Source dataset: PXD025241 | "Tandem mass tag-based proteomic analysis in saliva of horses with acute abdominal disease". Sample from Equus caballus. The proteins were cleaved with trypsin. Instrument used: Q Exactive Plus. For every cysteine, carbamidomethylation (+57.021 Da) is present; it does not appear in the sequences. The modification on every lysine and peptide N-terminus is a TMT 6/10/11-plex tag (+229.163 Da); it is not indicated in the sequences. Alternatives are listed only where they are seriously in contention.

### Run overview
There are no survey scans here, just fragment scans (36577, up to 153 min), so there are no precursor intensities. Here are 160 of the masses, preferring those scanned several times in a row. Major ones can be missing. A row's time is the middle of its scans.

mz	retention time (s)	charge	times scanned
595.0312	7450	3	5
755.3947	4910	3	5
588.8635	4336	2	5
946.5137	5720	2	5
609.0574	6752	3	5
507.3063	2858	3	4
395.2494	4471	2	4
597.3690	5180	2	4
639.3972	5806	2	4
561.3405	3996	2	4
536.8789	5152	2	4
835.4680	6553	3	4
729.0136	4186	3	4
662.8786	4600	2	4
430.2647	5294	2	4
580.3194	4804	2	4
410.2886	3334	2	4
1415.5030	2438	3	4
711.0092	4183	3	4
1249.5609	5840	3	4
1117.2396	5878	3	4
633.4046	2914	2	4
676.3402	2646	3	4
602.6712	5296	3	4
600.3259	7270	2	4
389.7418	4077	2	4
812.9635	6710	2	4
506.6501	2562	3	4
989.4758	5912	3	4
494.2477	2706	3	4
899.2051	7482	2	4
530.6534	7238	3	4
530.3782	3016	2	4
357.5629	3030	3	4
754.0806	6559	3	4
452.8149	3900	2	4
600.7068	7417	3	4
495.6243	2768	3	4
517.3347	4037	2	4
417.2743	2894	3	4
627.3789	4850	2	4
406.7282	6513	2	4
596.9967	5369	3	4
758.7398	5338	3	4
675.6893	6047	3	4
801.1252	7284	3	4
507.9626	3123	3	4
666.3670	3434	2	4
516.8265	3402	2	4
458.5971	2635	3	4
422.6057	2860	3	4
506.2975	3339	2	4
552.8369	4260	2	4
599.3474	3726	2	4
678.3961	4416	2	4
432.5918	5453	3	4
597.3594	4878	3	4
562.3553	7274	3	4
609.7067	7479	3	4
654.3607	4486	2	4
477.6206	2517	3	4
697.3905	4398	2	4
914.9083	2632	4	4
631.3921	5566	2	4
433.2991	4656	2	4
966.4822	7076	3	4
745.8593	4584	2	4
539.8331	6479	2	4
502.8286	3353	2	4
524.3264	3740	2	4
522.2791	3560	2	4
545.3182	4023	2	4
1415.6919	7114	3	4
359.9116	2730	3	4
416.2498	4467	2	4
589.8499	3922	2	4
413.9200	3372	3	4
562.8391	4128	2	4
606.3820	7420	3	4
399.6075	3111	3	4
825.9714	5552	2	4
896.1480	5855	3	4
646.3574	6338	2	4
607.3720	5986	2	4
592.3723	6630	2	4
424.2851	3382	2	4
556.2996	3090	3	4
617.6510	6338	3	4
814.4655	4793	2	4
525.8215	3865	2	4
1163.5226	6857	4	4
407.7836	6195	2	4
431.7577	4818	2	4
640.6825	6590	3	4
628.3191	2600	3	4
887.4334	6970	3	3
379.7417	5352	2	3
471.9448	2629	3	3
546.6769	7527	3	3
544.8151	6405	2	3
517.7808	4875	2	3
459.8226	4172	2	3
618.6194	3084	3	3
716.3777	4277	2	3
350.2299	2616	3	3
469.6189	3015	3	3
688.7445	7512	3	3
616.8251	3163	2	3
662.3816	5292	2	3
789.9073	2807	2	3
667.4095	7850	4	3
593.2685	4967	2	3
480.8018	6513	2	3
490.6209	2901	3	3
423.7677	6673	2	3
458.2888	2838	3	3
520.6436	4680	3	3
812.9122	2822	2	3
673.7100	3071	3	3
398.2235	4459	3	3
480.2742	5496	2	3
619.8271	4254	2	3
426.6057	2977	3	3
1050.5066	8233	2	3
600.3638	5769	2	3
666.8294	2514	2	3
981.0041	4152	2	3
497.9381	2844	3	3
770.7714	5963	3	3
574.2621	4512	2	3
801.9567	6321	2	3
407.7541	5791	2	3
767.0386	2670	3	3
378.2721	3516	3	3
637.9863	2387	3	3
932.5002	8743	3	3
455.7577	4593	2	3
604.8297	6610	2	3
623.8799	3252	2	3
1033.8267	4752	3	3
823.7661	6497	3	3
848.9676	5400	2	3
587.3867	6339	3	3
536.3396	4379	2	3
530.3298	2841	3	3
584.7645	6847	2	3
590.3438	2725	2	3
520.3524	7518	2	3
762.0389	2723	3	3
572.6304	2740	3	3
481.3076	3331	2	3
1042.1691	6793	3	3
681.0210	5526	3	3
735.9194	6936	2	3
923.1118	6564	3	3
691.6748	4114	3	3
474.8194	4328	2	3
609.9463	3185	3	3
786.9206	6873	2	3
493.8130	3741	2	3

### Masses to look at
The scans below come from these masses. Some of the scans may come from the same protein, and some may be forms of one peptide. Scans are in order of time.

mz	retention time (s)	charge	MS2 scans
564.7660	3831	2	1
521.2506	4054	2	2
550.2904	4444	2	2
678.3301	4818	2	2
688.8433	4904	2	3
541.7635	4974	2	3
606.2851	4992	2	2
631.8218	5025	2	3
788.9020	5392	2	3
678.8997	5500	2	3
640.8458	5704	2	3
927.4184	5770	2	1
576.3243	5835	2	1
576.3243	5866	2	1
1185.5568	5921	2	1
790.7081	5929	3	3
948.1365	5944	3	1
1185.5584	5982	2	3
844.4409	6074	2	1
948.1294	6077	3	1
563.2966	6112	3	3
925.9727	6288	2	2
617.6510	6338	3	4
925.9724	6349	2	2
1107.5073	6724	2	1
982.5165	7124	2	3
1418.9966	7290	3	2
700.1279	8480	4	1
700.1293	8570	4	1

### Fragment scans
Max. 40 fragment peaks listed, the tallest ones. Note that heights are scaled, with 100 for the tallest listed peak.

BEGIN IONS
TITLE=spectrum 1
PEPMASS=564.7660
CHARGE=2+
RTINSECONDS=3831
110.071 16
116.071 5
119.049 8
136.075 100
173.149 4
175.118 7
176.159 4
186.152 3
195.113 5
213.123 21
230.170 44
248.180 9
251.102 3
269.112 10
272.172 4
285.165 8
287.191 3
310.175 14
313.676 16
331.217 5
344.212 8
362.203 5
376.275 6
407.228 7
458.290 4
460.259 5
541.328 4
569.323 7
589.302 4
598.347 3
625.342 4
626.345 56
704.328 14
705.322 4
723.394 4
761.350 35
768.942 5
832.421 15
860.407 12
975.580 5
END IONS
Fragment assignments: 269.11 is y2 +YS, 331.22 is b1 +T, 460.26 is b2 +E, 589.30 is b3 +E, 704.33 is b4 +D, 761.35 is b5 +G, 251.10 is y2-H2O, 136.08 is imm. Y, 230.17 is cleaved tag
Assignment: TEEDGVYS 99%
Source protein: Major allergen Equ c 1 (Q95182)

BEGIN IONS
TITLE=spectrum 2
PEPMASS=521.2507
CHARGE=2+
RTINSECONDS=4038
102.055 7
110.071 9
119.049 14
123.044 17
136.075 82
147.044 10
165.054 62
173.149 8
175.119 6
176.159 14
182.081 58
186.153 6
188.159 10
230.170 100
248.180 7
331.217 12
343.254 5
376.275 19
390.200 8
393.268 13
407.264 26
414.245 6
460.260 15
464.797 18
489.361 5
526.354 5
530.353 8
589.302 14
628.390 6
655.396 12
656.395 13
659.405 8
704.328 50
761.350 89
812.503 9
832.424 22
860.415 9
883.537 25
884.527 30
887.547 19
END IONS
Compared with scan 1, this peptide measures about 87.03 Da lighter. Recurring here: scan 1's b1, b2, b3, b4 and b5. Moved by the same mass: that scan's y2 to 182.08 (y1 here).
Fragment assignments: 182.08 is y1 +Y, 331.22 is b1 +T, 460.26 is b2 +E, 589.30 is b3 +E, 704.33 is b4 +D, 761.35 is b5 +G, 860.42 is b6 +V, 832.42 is a6, 102.06 is imm. E, 136.08 is imm. Y, 230.17 is cleaved tag
Assignment: TEEDGVY 99%
Source protein: Major allergen Equ c 1 (Q95182)

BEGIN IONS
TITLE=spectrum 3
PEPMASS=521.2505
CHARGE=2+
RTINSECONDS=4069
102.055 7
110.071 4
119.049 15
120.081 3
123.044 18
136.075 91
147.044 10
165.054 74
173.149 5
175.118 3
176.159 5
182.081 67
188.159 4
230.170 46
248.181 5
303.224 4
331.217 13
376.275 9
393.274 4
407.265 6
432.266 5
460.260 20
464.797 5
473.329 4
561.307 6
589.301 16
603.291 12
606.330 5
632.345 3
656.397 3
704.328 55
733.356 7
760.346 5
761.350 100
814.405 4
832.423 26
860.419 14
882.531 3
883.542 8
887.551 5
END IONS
The same precursor as scan 2. Recurring here: scan 2's b1, b2, b3, b4, b5, b6 and y1.
Fragment assignments: 182.08 is y1 +Y, 331.22 is b1 +T, 460.26 is b2 +E, 589.30 is b3 +E, 704.33 is b4 +D, 761.35 is b5 +G, 860.42 is b6 +V, 303.22 is a1, 432.27 is a2, 561.31 is a3, 733.36 is a5, 832.42 is a6, 102.06 is imm. E, 136.08 is imm. Y, 230.17 is cleaved tag
Assignment: TEEDGVY 99%
Source protein: Major allergen Equ c 1 (Q95182)

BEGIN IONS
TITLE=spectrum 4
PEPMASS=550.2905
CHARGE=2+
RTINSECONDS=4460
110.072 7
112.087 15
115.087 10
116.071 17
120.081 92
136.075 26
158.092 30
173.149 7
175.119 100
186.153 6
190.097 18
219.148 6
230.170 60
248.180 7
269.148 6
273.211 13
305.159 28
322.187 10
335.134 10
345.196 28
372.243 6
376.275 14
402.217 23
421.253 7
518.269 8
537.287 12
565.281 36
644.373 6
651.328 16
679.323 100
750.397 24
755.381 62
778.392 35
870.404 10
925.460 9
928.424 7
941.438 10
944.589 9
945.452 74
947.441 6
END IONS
Fragment assignments: 175.12 is y1 +R, 322.19 is y2 +F, 421.25 is y3 +V, 755.38 is y6 +GYN, 345.20 is b1 +D, 402.22 is b2 +G, 565.28 is b3 +Y, 679.32 is b4 +N, 778.39 is b5 +V, 925.46 is b6 +F, 158.09 is y1-NH3, 305.16 is y2-NH3, 518.27 is y4-NH3, 537.29 is a3, 651.33 is a4, 750.40 is a5, 335.13 is internal GYN, 112.09 is imm. R-NH3, 120.08 is imm. F, 136.08 is imm. Y, 230.17 is cleaved tag
Assignment: DGYNVFR 99%
Source protein: Major allergen Equ c 1 (Q95182)

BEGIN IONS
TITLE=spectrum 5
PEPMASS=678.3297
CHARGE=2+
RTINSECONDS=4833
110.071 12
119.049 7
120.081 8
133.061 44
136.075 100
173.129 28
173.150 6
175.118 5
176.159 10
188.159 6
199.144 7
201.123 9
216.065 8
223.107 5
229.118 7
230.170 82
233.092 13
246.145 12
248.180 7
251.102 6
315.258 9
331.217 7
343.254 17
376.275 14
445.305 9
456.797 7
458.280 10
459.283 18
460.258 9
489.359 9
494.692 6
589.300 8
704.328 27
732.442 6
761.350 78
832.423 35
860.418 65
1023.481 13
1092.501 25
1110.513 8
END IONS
Compared with scan 1, the neutral mass is about 227.13 Da heavier. The peaks in common include scan 1's b1, b2, b3, b4 and b5.
Fragment assignments: 133.06 is y1 +N, 246.15 is y2 +L, 331.22 is b1 +T, 460.26 is b2 +E, 589.30 is b3 +E, 704.33 is b4 +D, 761.35 is b5 +G, 860.42 is b6 +V, 1023.48 is b7 +Y, 1110.51 is b8 +S, 229.12 is y2-NH3, 1092.50 is b8-H2O, 832.42 is a6, 173.13 is internal SL-CO, 201.12 is internal SL, 223.11 is internal YS-CO, 233.09 is internal YS-H2O, 251.10 is internal YS, 136.08 is imm. Y, 230.17 is cleaved tag
Assignment: TEEDGVYSLN 99%
Source protein: Major allergen Equ c 1 (Q95182)

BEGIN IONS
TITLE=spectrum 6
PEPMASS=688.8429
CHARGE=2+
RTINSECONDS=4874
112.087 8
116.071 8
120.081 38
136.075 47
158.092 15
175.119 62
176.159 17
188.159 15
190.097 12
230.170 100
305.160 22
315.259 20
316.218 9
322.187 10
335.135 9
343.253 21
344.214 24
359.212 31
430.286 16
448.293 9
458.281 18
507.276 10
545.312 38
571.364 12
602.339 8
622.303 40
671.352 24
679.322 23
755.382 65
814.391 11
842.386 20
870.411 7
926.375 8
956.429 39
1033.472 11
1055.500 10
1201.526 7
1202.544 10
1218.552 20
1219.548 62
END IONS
Against scan 4, the neutral mass is about 277.10 Da heavier. Recurring here: that scan's y1, y2 and y6. Shifted by that mass: that scan's b1 to 622.30 (b3 here), b2 to 679.32 (b4 here), b3 to 842.39 (b5 here), b4 to 956.43 (b6 here), b5 to 1055.50 (b7 here).
Fragment assignments: 175.12 is y1 +R, 322.19 is y2 +F, 755.38 is y6, 870.41 is y7 +D, 1033.47 is y8 +Y, 344.21 is b1 +N, 507.28 is b2 +Y, 622.30 is b3 +D, 679.32 is b4 +G, 842.39 is b5 +Y, 956.43 is b6 +N, 1055.50 is b7 +V, 158.09 is y1-NH3, 305.16 is y2-NH3, 316.22 is a1, 814.39 is a5, 335.14 is internal GYN, 112.09 is imm. R-NH3, 120.08 is imm. F, 136.08 is imm. Y, 230.17 is cleaved tag
Assignment: NYDGYNVFR 99%
Source protein: Major allergen Equ c 1 (Q95182)

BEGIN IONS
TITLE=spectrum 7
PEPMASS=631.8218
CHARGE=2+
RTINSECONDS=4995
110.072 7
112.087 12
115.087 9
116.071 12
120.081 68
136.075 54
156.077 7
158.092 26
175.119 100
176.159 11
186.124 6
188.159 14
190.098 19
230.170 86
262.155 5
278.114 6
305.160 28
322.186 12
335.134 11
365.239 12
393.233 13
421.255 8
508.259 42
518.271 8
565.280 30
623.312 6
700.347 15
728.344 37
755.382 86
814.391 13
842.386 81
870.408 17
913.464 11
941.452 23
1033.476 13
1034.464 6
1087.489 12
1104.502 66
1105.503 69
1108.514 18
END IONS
Relative to scan 6, the neutral mass is about 114.04 Da lighter. Shared peaks include that scan's y1, y2, y6 and y7. Shifted by that mass: scan 6's b2 to 393.23 (b1 here), b3 to 508.26 (b2 here), b4 to 565.28 (b3 here), b5 to 728.34 (b4 here), b6 to 842.39 (b5 here).
Fragment assignments: 175.12 is y1 +R, 322.19 is y2 +F, 421.26 is y3 +V, 755.38 is y6 +GYN, 870.41 is y7 +D, 393.23 is b1 +Y, 508.26 is b2 +D, 565.28 is b3 +G, 728.34 is b4 +Y, 842.39 is b5 +N, 941.45 is b6 +V, 158.09 is y1-NH3, 305.16 is y2-NH3, 518.27 is y4-NH3, 365.24 is a1, 700.35 is a4, 814.39 is a5, 913.46 is a6, 623.31 is precursor-NH3++, 278.11 is internal YN, 335.13 is internal GYN, 112.09 is imm. R-NH3, 120.08 is imm. F, 136.08 is imm. Y, 230.17 is cleaved tag
Assignment: YDGYNVFR 99%
Source protein: Major allergen Equ c 1 (Q95182)

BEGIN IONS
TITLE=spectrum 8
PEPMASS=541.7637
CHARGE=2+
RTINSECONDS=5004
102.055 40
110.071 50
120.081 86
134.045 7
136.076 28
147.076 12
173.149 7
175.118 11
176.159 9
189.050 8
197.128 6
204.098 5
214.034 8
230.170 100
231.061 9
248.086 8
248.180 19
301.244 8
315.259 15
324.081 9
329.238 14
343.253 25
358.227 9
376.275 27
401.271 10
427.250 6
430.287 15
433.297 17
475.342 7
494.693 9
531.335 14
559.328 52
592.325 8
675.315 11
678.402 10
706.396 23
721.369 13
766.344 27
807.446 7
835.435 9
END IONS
Fragment assignments: 134.05 is y1 +D, 248.09 is y2 +N, 343.25 is b1 +I, 430.29 is b2 +S, 559.33 is b3 +E, 706.40 is b4 +F, 835.44 is b5 +E, 231.06 is y2-NH3, 315.26 is a1, 531.34 is a3, 678.40 is a4, 807.45 is a5, 102.06 is imm. E, 120.08 is imm. F, 230.17 is cleaved tag
Assignment: ISEFEND 99%
Source protein: Major allergen Equ c 1 (Q95182)

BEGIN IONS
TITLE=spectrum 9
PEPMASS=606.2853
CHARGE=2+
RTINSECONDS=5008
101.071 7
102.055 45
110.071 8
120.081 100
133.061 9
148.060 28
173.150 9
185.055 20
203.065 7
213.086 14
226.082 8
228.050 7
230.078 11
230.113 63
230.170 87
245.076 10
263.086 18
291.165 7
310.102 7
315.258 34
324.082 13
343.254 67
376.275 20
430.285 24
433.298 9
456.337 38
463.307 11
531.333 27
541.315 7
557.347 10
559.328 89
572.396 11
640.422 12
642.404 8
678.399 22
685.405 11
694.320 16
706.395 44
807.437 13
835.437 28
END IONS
Against scan 8, the neutral mass is about 129.04 Da heavier. Shared peaks include that scan's b1, b2, b3, b4 and b5. Moved by the same mass: that scan's y1 to 263.09 (y2 here).
Fragment assignments: 148.06 is y1 +E, 263.09 is y2 +D, 343.25 is b1 +I, 430.29 is b2 +S, 559.33 is b3 +E, 706.40 is b4 +F, 835.44 is b5 +E, 245.08 is y2-H2O, 541.32 is b3-H2O, 315.26 is a1, 531.33 is a3, 678.40 is a4, 807.44 is a5, 230.08 is internal ND, 102.06 is imm. E, 120.08 is imm. F, 230.17 is cleaved tag
Assignment: ISEFENDE 99%
Source protein: Major allergen Equ c 1 (Q95182)

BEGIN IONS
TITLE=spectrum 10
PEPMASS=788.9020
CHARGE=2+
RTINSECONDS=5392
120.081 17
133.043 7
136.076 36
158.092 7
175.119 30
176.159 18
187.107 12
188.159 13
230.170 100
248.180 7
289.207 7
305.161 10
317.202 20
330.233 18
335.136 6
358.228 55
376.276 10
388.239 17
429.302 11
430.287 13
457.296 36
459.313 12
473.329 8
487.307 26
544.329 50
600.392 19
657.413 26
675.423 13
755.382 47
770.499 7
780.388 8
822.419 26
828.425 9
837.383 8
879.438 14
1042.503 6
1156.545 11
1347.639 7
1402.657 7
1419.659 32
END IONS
Relative to scan 6, this peptide measures about 200.12 Da heavier. Recurring here: scan 6's y1 and y6. Moved by the same mass: scan 6's b1 to 544.33 (b3 here), b3 to 822.42 (b5 here), b4 to 879.44 (b6 here), b5 to 1042.50 (b7 here), b6 to 1156.55 (b8 here).
Fragment assignments: 175.12 is y1 +R, 755.38 is y6, 317.20 is b1 +S, 430.29 is b2 +L, 544.33 is b3 +N, 822.42 is b5 +YD, 879.44 is b6 +G, 1042.50 is b7 +Y, 1156.55 is b8 +N, 158.09 is y1-NH3, 305.16 is y2-NH3, 289.21 is a1, 780.39 is precursor-NH3++, 335.14 is internal GYN, 120.08 is imm. F, 136.08 is imm. Y, 230.17 is cleaved tag
Assignment: SLNYDGYNVFR 99%
Source protein: Major allergen Equ c 1 (Q95182)

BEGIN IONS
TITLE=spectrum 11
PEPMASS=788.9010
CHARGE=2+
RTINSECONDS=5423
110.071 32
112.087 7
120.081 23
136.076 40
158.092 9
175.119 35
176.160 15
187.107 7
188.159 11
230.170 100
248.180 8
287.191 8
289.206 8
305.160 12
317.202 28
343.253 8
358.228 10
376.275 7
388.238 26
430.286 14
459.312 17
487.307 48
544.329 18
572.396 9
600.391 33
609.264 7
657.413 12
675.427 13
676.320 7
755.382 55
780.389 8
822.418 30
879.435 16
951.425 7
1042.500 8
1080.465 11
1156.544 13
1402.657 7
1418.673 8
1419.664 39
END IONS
The same precursor as scan 10. Recurring here: that scan's b2, b3, b5, b6, b7, b8, y1 and y6.
Fragment assignments: 175.12 is y1 +R, 755.38 is y6, 317.20 is b1 +S, 430.29 is b2 +L, 544.33 is b3 +N, 822.42 is b5 +YD, 879.44 is b6 +G, 1042.50 is b7 +Y, 1156.54 is b8 +N, 158.09 is y1-NH3, 305.16 is y2-NH3, 289.21 is a1, 780.39 is precursor-NH3++, 112.09 is imm. R-NH3, 120.08 is imm. F, 136.08 is imm. Y, 230.17 is cleaved tag
Assignment: SLNYDGYNVFR 99%
Source protein: Major allergen Equ c 1 (Q95182)

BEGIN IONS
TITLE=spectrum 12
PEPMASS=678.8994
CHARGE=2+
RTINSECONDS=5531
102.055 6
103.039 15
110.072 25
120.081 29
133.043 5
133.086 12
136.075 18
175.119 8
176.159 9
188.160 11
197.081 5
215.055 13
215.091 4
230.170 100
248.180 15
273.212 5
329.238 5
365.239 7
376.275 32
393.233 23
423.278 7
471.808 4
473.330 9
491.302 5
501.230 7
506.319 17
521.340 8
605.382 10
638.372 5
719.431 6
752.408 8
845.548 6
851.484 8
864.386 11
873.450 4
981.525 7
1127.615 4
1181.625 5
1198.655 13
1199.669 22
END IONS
Fragment assignments: 376.28 is y1 +K, 491.30 is y2 +D, 638.37 is y3 +F, 752.41 is y4 +N, 851.48 is y5 +V, 393.23 is b1 +Y, 506.32 is b2 +L, 605.38 is b3 +V, 719.43 is b4 +N, 981.53 is b6 +FD, 365.24 is a1, 120.08 is imm. F, 136.08 is imm. Y, 230.17 is cleaved tag
Assignment: YLVNFDK 99%
Source protein: Major allergen Equ c 1 (Q95182)

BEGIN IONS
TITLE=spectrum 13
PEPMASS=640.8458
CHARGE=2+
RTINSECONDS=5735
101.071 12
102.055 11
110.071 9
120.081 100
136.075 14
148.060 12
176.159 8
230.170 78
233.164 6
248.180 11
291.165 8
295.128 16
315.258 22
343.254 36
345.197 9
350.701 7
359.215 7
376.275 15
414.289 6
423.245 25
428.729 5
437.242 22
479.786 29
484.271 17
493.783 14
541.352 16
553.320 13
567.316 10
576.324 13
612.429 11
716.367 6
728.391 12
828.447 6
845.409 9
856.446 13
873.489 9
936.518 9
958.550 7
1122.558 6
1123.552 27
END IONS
Fragment assignments: 148.06 is y1 +E, 295.13 is y2 +F, 345.20 is b1 +D, 437.24 is b5++, 493.78 is b6++ +L, 567.32 is b7++ +F, 484.27 is b2-NH3, 728.39 is b4-NH3, 856.45 is b5-NH3, 428.73 is b5-NH3++, 101.07 is imm. Q, 102.06 is imm. E, 120.08 is imm. F, 230.17 is cleaved tag
Assignment: DRPFQLFE 95%
Source protein: Major allergen Equ c 1 (Q95182)

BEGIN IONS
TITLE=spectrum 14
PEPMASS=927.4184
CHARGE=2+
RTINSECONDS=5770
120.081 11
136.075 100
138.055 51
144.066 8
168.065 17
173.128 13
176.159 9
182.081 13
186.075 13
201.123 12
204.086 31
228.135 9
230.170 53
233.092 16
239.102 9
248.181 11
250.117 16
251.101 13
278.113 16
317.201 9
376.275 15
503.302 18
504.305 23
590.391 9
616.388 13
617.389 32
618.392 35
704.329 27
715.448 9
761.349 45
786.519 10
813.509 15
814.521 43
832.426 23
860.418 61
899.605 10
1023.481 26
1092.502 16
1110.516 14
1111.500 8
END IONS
Relative to scan 5, this peptide measures about 498.18 Da heavier. Shared peaks include that scan's b4, b5, b6, b7 and b8.
Fragment assignments: 182.08 is y1 +Y, 239.10 is y2 +G, 704.33 is b4, 761.35 is b5 +G, 860.42 is b6 +V, 1023.48 is b7 +Y, 1110.52 is b8 +S, 1092.50 is b8-H2O, 832.43 is a6, 136.08 is imm. Y, 230.17 is cleaved tag
Assignment: TEEDGVYSLNYDGY 99%
Source protein: Major allergen Equ c 1 (Q95182)

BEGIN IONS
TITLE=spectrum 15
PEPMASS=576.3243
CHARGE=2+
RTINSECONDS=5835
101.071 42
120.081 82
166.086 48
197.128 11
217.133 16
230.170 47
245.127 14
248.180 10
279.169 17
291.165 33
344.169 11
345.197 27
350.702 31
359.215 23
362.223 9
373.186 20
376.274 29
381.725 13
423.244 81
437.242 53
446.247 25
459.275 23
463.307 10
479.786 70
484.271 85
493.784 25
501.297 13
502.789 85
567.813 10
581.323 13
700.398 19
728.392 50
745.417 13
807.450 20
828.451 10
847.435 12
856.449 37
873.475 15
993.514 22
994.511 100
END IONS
Compared with scan 13, this peptide measures about 129.04 Da lighter. Shared peaks include that scan's b1, b5++ and b6++. Moved by the same mass: scan 13's y2 to 166.09 (y1 here).
Fragment assignments: 166.09 is y1 +F, 279.17 is y2 +L, 807.45 is y6, 345.20 is b1 +D, 501.30 is b2 +R, 745.42 is b4 +PF, 873.48 is b5 +Q, 437.24 is b5++, 493.78 is b6++ +L, 484.27 is b2-NH3, 581.32 is b3-NH3, 728.39 is b4-NH3, 856.45 is b5-NH3, 567.81 is precursor-NH3++, 373.19 is internal PFQ, 101.07 is imm. Q, 120.08 is imm. F, 230.17 is cleaved tag
Assignment: DRPFQLF 98%
Source protein: Major allergen Equ c 1 (Q95182)

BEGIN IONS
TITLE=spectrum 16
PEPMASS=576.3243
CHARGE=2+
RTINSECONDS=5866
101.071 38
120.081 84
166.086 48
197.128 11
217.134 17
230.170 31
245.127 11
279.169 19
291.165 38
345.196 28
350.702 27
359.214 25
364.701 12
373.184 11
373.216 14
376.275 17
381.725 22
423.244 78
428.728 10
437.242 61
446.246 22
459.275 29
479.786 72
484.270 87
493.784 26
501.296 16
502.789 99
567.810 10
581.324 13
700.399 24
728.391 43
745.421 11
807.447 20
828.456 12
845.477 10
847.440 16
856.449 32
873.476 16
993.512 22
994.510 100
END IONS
The same precursor as scan 15. The peaks in common include that scan's b2, b4, b5, b5++, b6++, y1, y2 and y6.
Fragment assignments: 166.09 is y1 +F, 279.17 is y2 +L, 807.45 is y6, 345.20 is b1 +D, 501.30 is b2 +R, 745.42 is b4 +PF, 373.22 is b4++, 873.48 is b5 +Q, 437.24 is b5++, 493.78 is b6++ +L, 484.27 is b2-NH3, 581.32 is b3-NH3, 728.39 is b4-NH3, 364.70 is b4-NH3++, 856.45 is b5-NH3, 428.73 is b5-NH3++, 845.48 is a5, 567.81 is precursor-NH3++, 217.13 is internal PF-CO, 245.13 is internal PF, 373.18 is internal PFQ, 101.07 is imm. Q, 120.08 is imm. F, 230.17 is cleaved tag
Assignment: DRPFQLF 95%
Source protein: Major allergen Equ c 1 (Q95182)

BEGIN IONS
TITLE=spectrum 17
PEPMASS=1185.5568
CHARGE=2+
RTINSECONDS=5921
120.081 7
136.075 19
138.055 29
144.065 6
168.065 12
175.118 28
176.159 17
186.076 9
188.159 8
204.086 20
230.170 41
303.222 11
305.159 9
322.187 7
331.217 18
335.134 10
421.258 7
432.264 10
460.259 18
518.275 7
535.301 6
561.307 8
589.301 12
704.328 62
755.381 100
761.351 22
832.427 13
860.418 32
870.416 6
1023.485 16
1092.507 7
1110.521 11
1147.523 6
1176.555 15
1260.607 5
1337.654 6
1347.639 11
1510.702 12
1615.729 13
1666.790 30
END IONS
Compared with scan 14, this peptide measures about 516.28 Da heavier. The peaks in common include scan 14's b4, b5, b6, b7 and b8. Shifted by that mass: that scan's y2 to 755.38 (y6 here).
Fragment assignments: 175.12 is y1 +R, 322.19 is y2 +F, 421.26 is y3 +V, 535.30 is y4 +N, 755.38 is y6 +GY, 870.42 is y7 +D, 1147.52 is y9 +NY, 1260.61 is y10 +L, 1347.64 is y11 +S, 1510.70 is y12 +Y, 1666.79 is y14 +GV, 331.22 is b1 +T, 460.26 is b2 +E, 589.30 is b3 +E, 704.33 is b4 +D, 761.35 is b5 +G, 860.42 is b6 +V, 1023.49 is b7 +Y, 1110.52 is b8 +S, 1337.65 is b10 +LN, 1615.73 is b12 +YD, 305.16 is y2-NH3, 518.28 is y4-NH3, 1092.51 is b8-H2O, 303.22 is a1, 432.26 is a2, 561.31 is a3, 832.43 is a6, 1176.56 is precursor-H2O++, 335.13 is internal GYN, 120.08 is imm. F, 136.08 is imm. Y, 230.17 is cleaved tag
Assignment: TEEDGVYSLNYDGYNVFR 99%
Source protein: Major allergen Equ c 1 (Q95182)

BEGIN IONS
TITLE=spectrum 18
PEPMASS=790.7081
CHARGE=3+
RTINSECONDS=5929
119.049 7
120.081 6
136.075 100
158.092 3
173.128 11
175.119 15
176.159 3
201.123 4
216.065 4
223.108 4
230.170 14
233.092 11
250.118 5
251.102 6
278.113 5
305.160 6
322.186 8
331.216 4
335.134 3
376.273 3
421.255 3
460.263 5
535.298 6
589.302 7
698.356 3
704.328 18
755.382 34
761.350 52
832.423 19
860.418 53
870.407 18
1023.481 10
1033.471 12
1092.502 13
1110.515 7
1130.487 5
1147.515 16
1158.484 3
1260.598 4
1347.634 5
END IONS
Same neutral mass as scan 17, at another charge and at about the same time. Recurring here: scan 17's y2, y3, y4, y6, y7, y9, y10 and y11.
Fragment assignments: 175.12 is y1 +R, 322.19 is y2 +F, 421.26 is y3 +V, 535.30 is y4 +N, 698.36 is y5 +Y, 755.38 is y6 +G, 870.41 is y7 +D, 1033.47 is y8 +Y, 1147.52 is y9 +N, 1260.60 is y10 +L, 1347.63 is y11 +S, 331.22 is b1 +T, 460.26 is b2 +E, 589.30 is b3 +E, 704.33 is b4 +D, 761.35 is b5 +G, 860.42 is b6 +V, 1023.48 is b7 +Y, 1110.52 is b8 +S, 158.09 is y1-NH3, 305.16 is y2-NH3, 1130.49 is y9-NH3, 1092.50 is b8-H2O, 832.42 is a6, 173.13 is internal SL-CO, 201.12 is internal SL, 223.11 is internal YS-CO, 233.09 is internal YS-H2O, 250.12 is internal NY-CO, 251.10 is internal YS, 278.11 is internal NY, 335.13 is internal GYN, 120.08 is imm. F, 136.08 is imm. Y, 230.17 is cleaved tag
Assignment: TEEDGVYSLNYDGYNVFR 99%
Source protein: Major allergen Equ c 1 (Q95182)

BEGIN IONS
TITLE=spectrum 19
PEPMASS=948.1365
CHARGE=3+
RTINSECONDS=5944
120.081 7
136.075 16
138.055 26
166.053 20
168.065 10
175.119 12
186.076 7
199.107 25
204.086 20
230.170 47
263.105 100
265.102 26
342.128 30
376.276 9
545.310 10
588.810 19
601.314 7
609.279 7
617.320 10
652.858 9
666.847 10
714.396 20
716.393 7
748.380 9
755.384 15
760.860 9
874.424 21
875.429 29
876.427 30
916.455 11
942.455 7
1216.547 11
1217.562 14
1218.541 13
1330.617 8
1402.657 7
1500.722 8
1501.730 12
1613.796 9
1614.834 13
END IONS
Fragment assignments: 175.12 is y1 +R, 755.38 is y6, 588.81 is b6++, 617.32 is b7++ +G, 666.85 is b8++ +V, 748.38 is b9++ +Y, 1330.62 is y11-NH3, 942.46 is precursor-NH3+++, 120.08 is imm. F, 136.08 is imm. Y, 230.17 is cleaved tag
Assignment: DKTEEDGVYSLNYDGYNVFR 90%
Source protein: Major allergen Equ c 1 (Q95182)

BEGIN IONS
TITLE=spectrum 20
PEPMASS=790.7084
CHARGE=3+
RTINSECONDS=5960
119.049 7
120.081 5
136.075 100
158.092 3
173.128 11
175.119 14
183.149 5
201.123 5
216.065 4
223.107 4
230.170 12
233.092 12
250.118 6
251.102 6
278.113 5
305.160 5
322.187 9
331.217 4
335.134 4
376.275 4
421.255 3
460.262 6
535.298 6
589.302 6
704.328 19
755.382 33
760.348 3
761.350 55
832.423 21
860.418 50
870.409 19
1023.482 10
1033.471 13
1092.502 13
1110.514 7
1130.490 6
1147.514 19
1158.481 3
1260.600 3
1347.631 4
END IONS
Same precursor as scan 18. Recurring here: that scan's y3, y4, y6, y7, y8, y9, y10 and y11.
Fragment assignments: 175.12 is y1 +R, 322.19 is y2 +F, 421.26 is y3 +V, 535.30 is y4 +N, 755.38 is y6 +GY, 870.41 is y7 +D, 1033.47 is y8 +Y, 1147.51 is y9 +N, 1260.60 is y10 +L, 1347.63 is y11 +S, 331.22 is b1 +T, 460.26 is b2 +E, 589.30 is b3 +E, 704.33 is b4 +D, 761.35 is b5 +G, 860.42 is b6 +V, 1023.48 is b7 +Y, 1110.51 is b8 +S, 158.09 is y1-NH3, 305.16 is y2-NH3, 1130.49 is y9-NH3, 1092.50 is b8-H2O, 832.42 is a6, 173.13 is internal SL-CO, 201.12 is internal SL, 223.11 is internal YS-CO, 233.09 is internal YS-H2O, 250.12 is internal NY-CO, 251.10 is internal YS, 278.11 is internal NY, 335.13 is internal GYN, 120.08 is imm. F, 136.08 is imm. Y, 230.17 is cleaved tag
Assignment: TEEDGVYSLNYDGYNVFR 99%
Source protein: Major allergen Equ c 1 (Q95182)

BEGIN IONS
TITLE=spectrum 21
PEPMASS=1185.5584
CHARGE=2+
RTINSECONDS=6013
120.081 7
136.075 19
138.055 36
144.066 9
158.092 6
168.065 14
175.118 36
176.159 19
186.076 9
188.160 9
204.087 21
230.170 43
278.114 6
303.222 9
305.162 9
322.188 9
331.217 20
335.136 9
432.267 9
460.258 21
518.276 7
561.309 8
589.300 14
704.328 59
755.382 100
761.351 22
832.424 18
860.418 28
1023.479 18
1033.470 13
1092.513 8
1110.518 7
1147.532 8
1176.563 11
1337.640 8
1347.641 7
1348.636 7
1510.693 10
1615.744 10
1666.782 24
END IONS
Same neutral mass as scan 18, in a different charge state. Recurring here: that scan's b6, b7, b8, y1, y2, y6, y8 and y11.
Fragment assignments: 175.12 is y1 +R, 322.19 is y2 +F, 755.38 is y6, 1033.47 is y8 +YD, 1347.64 is y11 +SLN, 1510.69 is y12 +Y, 1666.78 is y14 +GV, 331.22 is b1 +T, 460.26 is b2 +E, 589.30 is b3 +E, 704.33 is b4 +D, 761.35 is b5 +G, 860.42 is b6 +V, 1023.48 is b7 +Y, 1110.52 is b8 +S, 1337.64 is b10 +LN, 158.09 is y1-NH3, 305.16 is y2-NH3, 518.28 is y4-NH3, 303.22 is a1, 432.27 is a2, 561.31 is a3, 832.42 is a6, 278.11 is internal NY, 335.14 is internal GYN, 120.08 is imm. F, 136.08 is imm. Y, 230.17 is cleaved tag, 1348.64 is y11 isotope
Assignment: TEEDGVYSLNYDGYNVFR 99%
Source protein: Major allergen Equ c 1 (Q95182)

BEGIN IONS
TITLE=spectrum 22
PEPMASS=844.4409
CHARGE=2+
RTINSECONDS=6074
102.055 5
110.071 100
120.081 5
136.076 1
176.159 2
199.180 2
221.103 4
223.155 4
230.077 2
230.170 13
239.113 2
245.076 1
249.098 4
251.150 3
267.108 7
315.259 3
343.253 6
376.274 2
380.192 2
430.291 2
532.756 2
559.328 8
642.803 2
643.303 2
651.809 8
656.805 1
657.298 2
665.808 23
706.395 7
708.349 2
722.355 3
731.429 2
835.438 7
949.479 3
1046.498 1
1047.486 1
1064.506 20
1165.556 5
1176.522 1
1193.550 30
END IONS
Relative to scan 9, this peptide measures about 476.31 Da heavier. Recurring here: scan 9's b1, b3, b4 and b5.
Fragment assignments: 343.25 is b1 +I, 559.33 is b3 +SE, 706.40 is b4 +F, 835.44 is b5 +E, 949.48 is b6 +N, 1064.51 is b7 +D, 1193.55 is b8 +E, 665.81 is b9++ +H, 722.36 is b10++ +I, 1046.50 is b7-H2O, 1047.49 is b7-NH3, 1176.52 is b8-NH3, 656.81 is b9-H2O++, 657.30 is b9-NH3++, 315.26 is a1, 1165.56 is a8, 223.16 is internal HI-CO, 230.08 is internal ND, 239.11 is internal EH-CO, 245.08 is internal DE, 249.10 is internal EH-H2O, 251.15 is internal HI, 267.11 is internal EH, 380.19 is internal EHI, 102.06 is imm. E, 110.07 is imm. H, 120.08 is imm. F, 230.17 is cleaved tag
Assignment: ISEFENDEHIIL 99%
Source protein: Major allergen Equ c 1 (Q95182)

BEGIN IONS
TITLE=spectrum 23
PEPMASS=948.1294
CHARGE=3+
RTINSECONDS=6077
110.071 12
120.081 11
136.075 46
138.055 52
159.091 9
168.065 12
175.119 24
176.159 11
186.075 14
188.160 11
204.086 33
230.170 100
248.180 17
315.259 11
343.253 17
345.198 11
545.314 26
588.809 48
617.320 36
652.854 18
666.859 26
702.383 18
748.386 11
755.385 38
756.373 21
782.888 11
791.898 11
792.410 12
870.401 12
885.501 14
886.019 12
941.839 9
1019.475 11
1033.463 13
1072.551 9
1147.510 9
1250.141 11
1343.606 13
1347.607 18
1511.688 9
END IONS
The same precursor as scan 19, but 2 min later. Shared peaks include that scan's b6++, b7++, b8++, b9++, y1 and y6.
Fragment assignments: 175.12 is y1 +R, 755.39 is y6, 870.40 is y7 +D, 1033.46 is y8 +Y, 1147.51 is y9 +N, 1347.61 is y11 +SL, 345.20 is b1 +D, 588.81 is b6++, 617.32 is b7++ +G, 666.86 is b8++ +V, 748.39 is b9++ +Y, 791.90 is b10++ +S, 782.89 is b10-H2O++, 120.08 is imm. F, 136.08 is imm. Y, 230.17 is cleaved tag
Assignment: DKTEEDGVYSLNYDGYNVFR 90%
Source protein: Major allergen Equ c 1 (Q95182)

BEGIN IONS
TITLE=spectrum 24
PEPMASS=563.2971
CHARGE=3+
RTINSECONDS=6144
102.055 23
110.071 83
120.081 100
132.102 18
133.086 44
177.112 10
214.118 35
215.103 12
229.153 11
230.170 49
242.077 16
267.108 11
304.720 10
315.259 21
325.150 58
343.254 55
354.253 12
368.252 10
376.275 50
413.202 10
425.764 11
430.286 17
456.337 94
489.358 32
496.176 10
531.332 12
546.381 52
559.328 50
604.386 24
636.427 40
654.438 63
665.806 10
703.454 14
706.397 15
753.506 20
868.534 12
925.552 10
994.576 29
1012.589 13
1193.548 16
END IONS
Same neutral mass as scan 22, in a different charge state. Shared peaks include scan 22's b1, b3, b4, b8 and b9++.
Fragment assignments: 132.10 is y1 +L, 343.25 is b1 +I, 430.29 is b2 +S, 559.33 is b3 +E, 706.40 is b4 +F, 1193.55 is b8, 665.81 is b9++ +H, 315.26 is a1, 531.33 is a3, 496.18 is internal NDEH, 102.06 is imm. E, 110.07 is imm. H, 120.08 is imm. F, 230.17 is cleaved tag
Assignment: ISEFENDEHIIL 99%
Source protein: Major allergen Equ c 1 (Q95182)

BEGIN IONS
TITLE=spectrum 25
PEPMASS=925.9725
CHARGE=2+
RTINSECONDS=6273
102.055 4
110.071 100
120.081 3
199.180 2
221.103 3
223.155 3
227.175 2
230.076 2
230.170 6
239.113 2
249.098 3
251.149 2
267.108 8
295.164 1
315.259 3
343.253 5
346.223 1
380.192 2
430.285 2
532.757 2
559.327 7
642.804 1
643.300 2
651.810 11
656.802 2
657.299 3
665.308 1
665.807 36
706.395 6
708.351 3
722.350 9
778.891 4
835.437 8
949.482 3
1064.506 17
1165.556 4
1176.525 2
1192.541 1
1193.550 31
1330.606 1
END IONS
Against scan 24, the neutral mass is about 163.06 Da heavier. Shared peaks include scan 24's b1, b2, b3, b4, b8 and b9++. Moved by the same mass: scan 24's y1 to 295.16 (y2 here).
Fragment assignments: 295.16 is y2 +LY, 343.25 is b1 +I, 430.29 is b2 +S, 559.33 is b3 +E, 706.40 is b4 +F, 835.44 is b5 +E, 949.48 is b6 +N, 1064.51 is b7 +D, 1193.55 is b8 +E, 1330.61 is b9 +H, 665.81 is b9++, 722.35 is b10++ +I, 778.89 is b11++ +I, 1176.53 is b8-NH3, 656.80 is b9-H2O++, 657.30 is b9-NH3++, 315.26 is a1, 1165.56 is a8, 199.18 is internal II-CO, 223.16 is internal HI-CO, 227.18 is internal II, 230.08 is internal ND, 239.11 is internal EH-CO, 249.10 is internal EH-H2O, 251.15 is internal HI, 267.11 is internal EH, 380.19 is internal EHI, 102.06 is imm. E, 110.07 is imm. H, 120.08 is imm. F, 230.17 is cleaved tag
Assignment: ISEFENDEHIILY 99%
Source protein: Major allergen Equ c 1 (Q95182)

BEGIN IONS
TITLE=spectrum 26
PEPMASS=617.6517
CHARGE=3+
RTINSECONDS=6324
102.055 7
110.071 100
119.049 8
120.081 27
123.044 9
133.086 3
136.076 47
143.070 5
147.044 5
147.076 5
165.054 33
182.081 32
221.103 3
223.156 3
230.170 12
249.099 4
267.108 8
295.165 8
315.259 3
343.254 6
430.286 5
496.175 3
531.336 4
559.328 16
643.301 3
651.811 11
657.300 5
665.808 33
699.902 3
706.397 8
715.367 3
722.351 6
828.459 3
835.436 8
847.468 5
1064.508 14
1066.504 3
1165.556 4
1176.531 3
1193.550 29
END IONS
The same neutral mass as scan 25, in a different charge state. Recurring here: scan 25's b3, b4, b5, b7, b8, b9++, b10++ and y2.
Fragment assignments: 182.08 is y1 +Y, 295.17 is y2 +L, 343.25 is b1 +I, 430.29 is b2 +S, 559.33 is b3 +E, 706.40 is b4 +F, 835.44 is b5 +E, 1064.51 is b7 +ND, 1193.55 is b8 +E, 665.81 is b9++ +H, 722.35 is b10++ +I, 1176.53 is b8-NH3, 657.30 is b9-NH3++, 315.26 is a1, 531.34 is a3, 1165.56 is a8, 249.10 is internal EH-H2O, 267.11 is internal EH, 496.18 is internal NDEH, 102.06 is imm. E, 110.07 is imm. H, 120.08 is imm. F, 136.08 is imm. Y, 230.17 is cleaved tag
Assignment: ISEFENDEHIILY 99%
Source protein: Major allergen Equ c 1 (Q95182)

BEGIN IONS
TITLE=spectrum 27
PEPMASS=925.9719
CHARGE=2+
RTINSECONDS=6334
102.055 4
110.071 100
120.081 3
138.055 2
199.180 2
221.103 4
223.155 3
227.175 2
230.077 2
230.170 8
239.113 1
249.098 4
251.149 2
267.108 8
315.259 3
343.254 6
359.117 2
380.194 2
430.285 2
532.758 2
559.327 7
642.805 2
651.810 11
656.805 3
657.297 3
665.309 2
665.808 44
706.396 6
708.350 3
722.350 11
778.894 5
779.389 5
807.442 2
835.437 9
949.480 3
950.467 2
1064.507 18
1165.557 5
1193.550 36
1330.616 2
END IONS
Same precursor as scan 25. Shared peaks include that scan's b5, b6, b7, b8, b9, b9++, b10++ and b11++.
Fragment assignments: 343.25 is b1 +I, 430.29 is b2 +S, 559.33 is b3 +E, 706.40 is b4 +F, 835.44 is b5 +E, 949.48 is b6 +N, 1064.51 is b7 +D, 1193.55 is b8 +E, 1330.62 is b9 +H, 665.81 is b9++, 722.35 is b10++ +I, 778.89 is b11++ +I, 656.81 is b9-H2O++, 657.30 is b9-NH3++, 315.26 is a1, 807.44 is a5, 1165.56 is a8, 199.18 is internal II-CO, 223.16 is internal HI-CO, 227.18 is internal II, 230.08 is internal ND, 239.11 is internal EH-CO, 249.10 is internal EH-H2O, 251.15 is internal HI, 267.11 is internal EH, 359.12 is internal END, 380.19 is internal EHI, 102.06 is imm. E, 110.07 is imm. H, 120.08 is imm. F, 230.17 is cleaved tag, 779.39 is b11++ isotope
Assignment: ISEFENDEHIILY 99%
Source protein: Major allergen Equ c 1 (Q95182)

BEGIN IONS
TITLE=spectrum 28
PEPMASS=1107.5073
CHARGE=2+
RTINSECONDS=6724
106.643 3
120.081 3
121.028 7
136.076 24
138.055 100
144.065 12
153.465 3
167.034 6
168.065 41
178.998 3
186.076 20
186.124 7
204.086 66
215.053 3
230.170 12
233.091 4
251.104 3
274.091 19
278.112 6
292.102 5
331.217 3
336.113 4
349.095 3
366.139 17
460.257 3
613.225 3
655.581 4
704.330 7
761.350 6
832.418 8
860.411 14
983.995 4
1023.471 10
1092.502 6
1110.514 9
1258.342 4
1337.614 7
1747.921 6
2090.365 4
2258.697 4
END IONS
Relative to scan 17, this peptide measures about 156.10 Da lighter. Shared peaks include that scan's b1, b2, b4, b5, b6 and b8.
Fragment assignments: 331.22 is b1 +T, 460.26 is b2 +E, 704.33 is b4 +ED, 761.35 is b5 +G, 860.41 is b6 +V, 1110.51 is b8 +YS, 1092.50 is b8-H2O, 832.42 is a6, 120.08 is imm. F, 136.08 is imm. Y, 230.17 is cleaved tag
Assignment: TEEDGVYSLNYDGYNVF 90%
Source protein: Major allergen Equ c 1 (Q95182)

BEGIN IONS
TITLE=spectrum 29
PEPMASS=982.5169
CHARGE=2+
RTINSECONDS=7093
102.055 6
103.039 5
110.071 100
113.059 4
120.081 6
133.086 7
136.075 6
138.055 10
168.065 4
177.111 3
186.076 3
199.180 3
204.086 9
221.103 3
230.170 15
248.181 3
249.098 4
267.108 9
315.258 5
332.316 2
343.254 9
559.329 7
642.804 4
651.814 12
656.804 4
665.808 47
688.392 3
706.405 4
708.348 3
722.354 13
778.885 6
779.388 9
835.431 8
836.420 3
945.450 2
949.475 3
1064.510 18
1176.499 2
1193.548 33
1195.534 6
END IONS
Against scan 26, this peptide measures about 113.09 Da heavier. The peaks in common include scan 26's b1, b3, b4, b5, b7, b8, b9++ and b10++.
Fragment assignments: 343.25 is b1 +I, 559.33 is b3 +SE, 706.41 is b4 +F, 835.43 is b5 +E, 949.48 is b6 +N, 1064.51 is b7 +D, 1193.55 is b8 +E, 665.81 is b9++ +H, 722.35 is b10++ +I, 778.89 is b11++ +I, 688.39 is b4-H2O, 656.80 is b9-H2O++, 315.26 is a1, 249.10 is internal EH-H2O, 267.11 is internal EH, 102.06 is imm. E, 110.07 is imm. H, 120.08 is imm. F, 136.08 is imm. Y, 230.17 is cleaved tag, 779.39 is b11++ isotope
Assignment: ISEFENDEHIILYL 99%
Source protein: Major allergen Equ c 1 (Q95182)

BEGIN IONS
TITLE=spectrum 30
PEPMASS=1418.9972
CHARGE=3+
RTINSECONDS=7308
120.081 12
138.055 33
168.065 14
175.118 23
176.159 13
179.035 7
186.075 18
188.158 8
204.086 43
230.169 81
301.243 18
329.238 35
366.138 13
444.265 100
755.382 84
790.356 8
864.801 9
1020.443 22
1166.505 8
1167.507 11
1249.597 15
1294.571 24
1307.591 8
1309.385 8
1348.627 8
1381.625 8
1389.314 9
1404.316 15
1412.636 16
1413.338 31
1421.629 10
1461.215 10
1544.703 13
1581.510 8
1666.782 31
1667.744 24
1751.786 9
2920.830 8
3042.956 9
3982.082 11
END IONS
Fragment assignments: 175.12 is y1 +R, 755.38 is y6, 1666.78 is y14, 1249.60 is y19++, 329.24 is b1 +V, 444.27 is b2 +N[Deamidated], 790.36 is b5 +GEC, 1020.44 is b7 +TE, 1167.51 is b8 +F, 301.24 is a1, 1412.64 is precursor-H2O+++, 120.08 is imm. F, 230.17 is cleaved tag
Assignment: VN[Deamidated]GECTEFPMVFDKTEEDGVYSLNYDGYNVFR as its M+1 isotope 90%
Source protein: Major allergen Equ c 1 (Q95182)

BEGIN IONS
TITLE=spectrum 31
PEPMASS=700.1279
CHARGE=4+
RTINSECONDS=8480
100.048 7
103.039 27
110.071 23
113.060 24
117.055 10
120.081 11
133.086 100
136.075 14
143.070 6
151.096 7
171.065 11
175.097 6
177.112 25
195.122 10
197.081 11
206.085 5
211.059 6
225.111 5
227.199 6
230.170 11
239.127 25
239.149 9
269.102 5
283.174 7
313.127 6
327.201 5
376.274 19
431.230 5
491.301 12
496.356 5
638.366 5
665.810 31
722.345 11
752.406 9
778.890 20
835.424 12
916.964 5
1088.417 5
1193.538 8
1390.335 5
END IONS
Fragment assignments: 376.27 is y1 +K, 491.30 is y2 +D, 638.37 is y3 +F, 752.41 is y4 +N, 835.42 is b5, 1193.54 is b8 +NDE, 665.81 is b9++ +H, 722.35 is b10++ +I, 778.89 is b11++ +I, 916.96 is b13++ +LY, 327.20 is internal LVN, 110.07 is imm. H, 120.08 is imm. F, 136.08 is imm. Y, 230.17 is cleaved tag
Assignment: ISEFENDEHIILYLVNFDK as its M+1 isotope 99%
Source protein: Major allergen Equ c 1 (Q95182)

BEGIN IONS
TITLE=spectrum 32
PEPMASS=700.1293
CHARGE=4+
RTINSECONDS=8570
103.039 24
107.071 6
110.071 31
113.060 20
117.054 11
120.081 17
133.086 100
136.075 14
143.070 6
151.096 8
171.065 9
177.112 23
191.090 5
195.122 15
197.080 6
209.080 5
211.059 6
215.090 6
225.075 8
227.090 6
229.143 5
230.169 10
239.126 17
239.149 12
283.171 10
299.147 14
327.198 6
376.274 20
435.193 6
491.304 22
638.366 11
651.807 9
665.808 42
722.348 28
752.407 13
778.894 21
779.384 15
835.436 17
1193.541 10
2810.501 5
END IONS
Fragment assignments: 376.27 is y1 +K, 491.30 is y2 +D, 638.37 is y3 +F, 752.41 is y4 +N, 835.44 is b5, 1193.54 is b8 +NDE, 665.81 is b9++ +H, 722.35 is b10++ +I, 778.89 is b11++ +I, 110.07 is imm. H, 120.08 is imm. F, 136.08 is imm. Y, 230.17 is cleaved tag
Assignment: ISEFENDEHIILYLVNFDK as its M+1 isotope 99%
Source protein: Major allergen Equ c 1 (Q95182)

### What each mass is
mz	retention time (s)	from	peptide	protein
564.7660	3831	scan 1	TEEDGVYS	Major allergen Equ c 1 (Q95182)
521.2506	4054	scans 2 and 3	TEEDGVY	Major allergen Equ c 1 (Q95182)
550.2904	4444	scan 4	DGYNVFR	Major allergen Equ c 1 (Q95182)
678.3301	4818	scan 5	TEEDGVYSLN	Major allergen Equ c 1 (Q95182)
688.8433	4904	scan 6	NYDGYNVFR	Major allergen Equ c 1 (Q95182)
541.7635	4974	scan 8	ISEFEND	Major allergen Equ c 1 (Q95182)
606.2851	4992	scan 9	ISEFENDE	Major allergen Equ c 1 (Q95182)
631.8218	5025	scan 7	YDGYNVFR	Major allergen Equ c 1 (Q95182)
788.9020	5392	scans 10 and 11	SLNYDGYNVFR	Major allergen Equ c 1 (Q95182)
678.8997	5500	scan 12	YLVNFDK	Major allergen Equ c 1 (Q95182)
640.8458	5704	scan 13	DRPFQLFE	Major allergen Equ c 1 (Q95182)
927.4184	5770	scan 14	TEEDGVYSLNYDGY	Major allergen Equ c 1 (Q95182)
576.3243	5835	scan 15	DRPFQLF	Major allergen Equ c 1 (Q95182)
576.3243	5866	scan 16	DRPFQLF	Major allergen Equ c 1 (Q95182)
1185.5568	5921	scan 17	TEEDGVYSLNYDGYNVFR	Major allergen Equ c 1 (Q95182)
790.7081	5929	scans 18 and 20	TEEDGVYSLNYDGYNVFR	Major allergen Equ c 1 (Q95182)
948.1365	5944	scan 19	DKTEEDGVYSLNYDGYNVFR	Major allergen Equ c 1 (Q95182)
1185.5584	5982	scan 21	TEEDGVYSLNYDGYNVFR	Major allergen Equ c 1 (Q95182)
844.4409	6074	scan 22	ISEFENDEHIIL	Major allergen Equ c 1 (Q95182)
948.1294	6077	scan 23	DKTEEDGVYSLNYDGYNVFR	Major allergen Equ c 1 (Q95182)
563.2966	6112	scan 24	ISEFENDEHIIL	Major allergen Equ c 1 (Q95182)
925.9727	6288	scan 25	ISEFENDEHIILY	Major allergen Equ c 1 (Q95182)
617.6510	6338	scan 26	ISEFENDEHIILY	Major allergen Equ c 1 (Q95182)
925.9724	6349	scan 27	ISEFENDEHIILY	Major allergen Equ c 1 (Q95182)
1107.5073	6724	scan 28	TEEDGVYSLNYDGYNVF	Major allergen Equ c 1 (Q95182)
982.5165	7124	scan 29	ISEFENDEHIILYL	Major allergen Equ c 1 (Q95182)
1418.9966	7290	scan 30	VN[Deamidated]GECTEFPMVFDKTEEDGVYSLNYDGYNVFR as its M+1 isotope	Major allergen Equ c 1 (Q95182)
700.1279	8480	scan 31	ISEFENDEHIILYLVNFDK as its M+1 isotope	Major allergen Equ c 1 (Q95182)
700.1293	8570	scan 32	ISEFENDEHIILYLVNFDK as its M+1 isotope	Major allergen Equ c 1 (Q95182)

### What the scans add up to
- Scans 1, 2, 3, 4, 5, 6, 7, 8, 9, 10, 11, 12, 13, 14, 15, 16, 17, 18, 19, 20, 21, 22, 23, 24, 25, 26, 27, 28, 29, 30, 31 and 32: 21 peptides of Major allergen Equ c 1 (Q95182). These scans cover residues 79-137 of its 187 residues.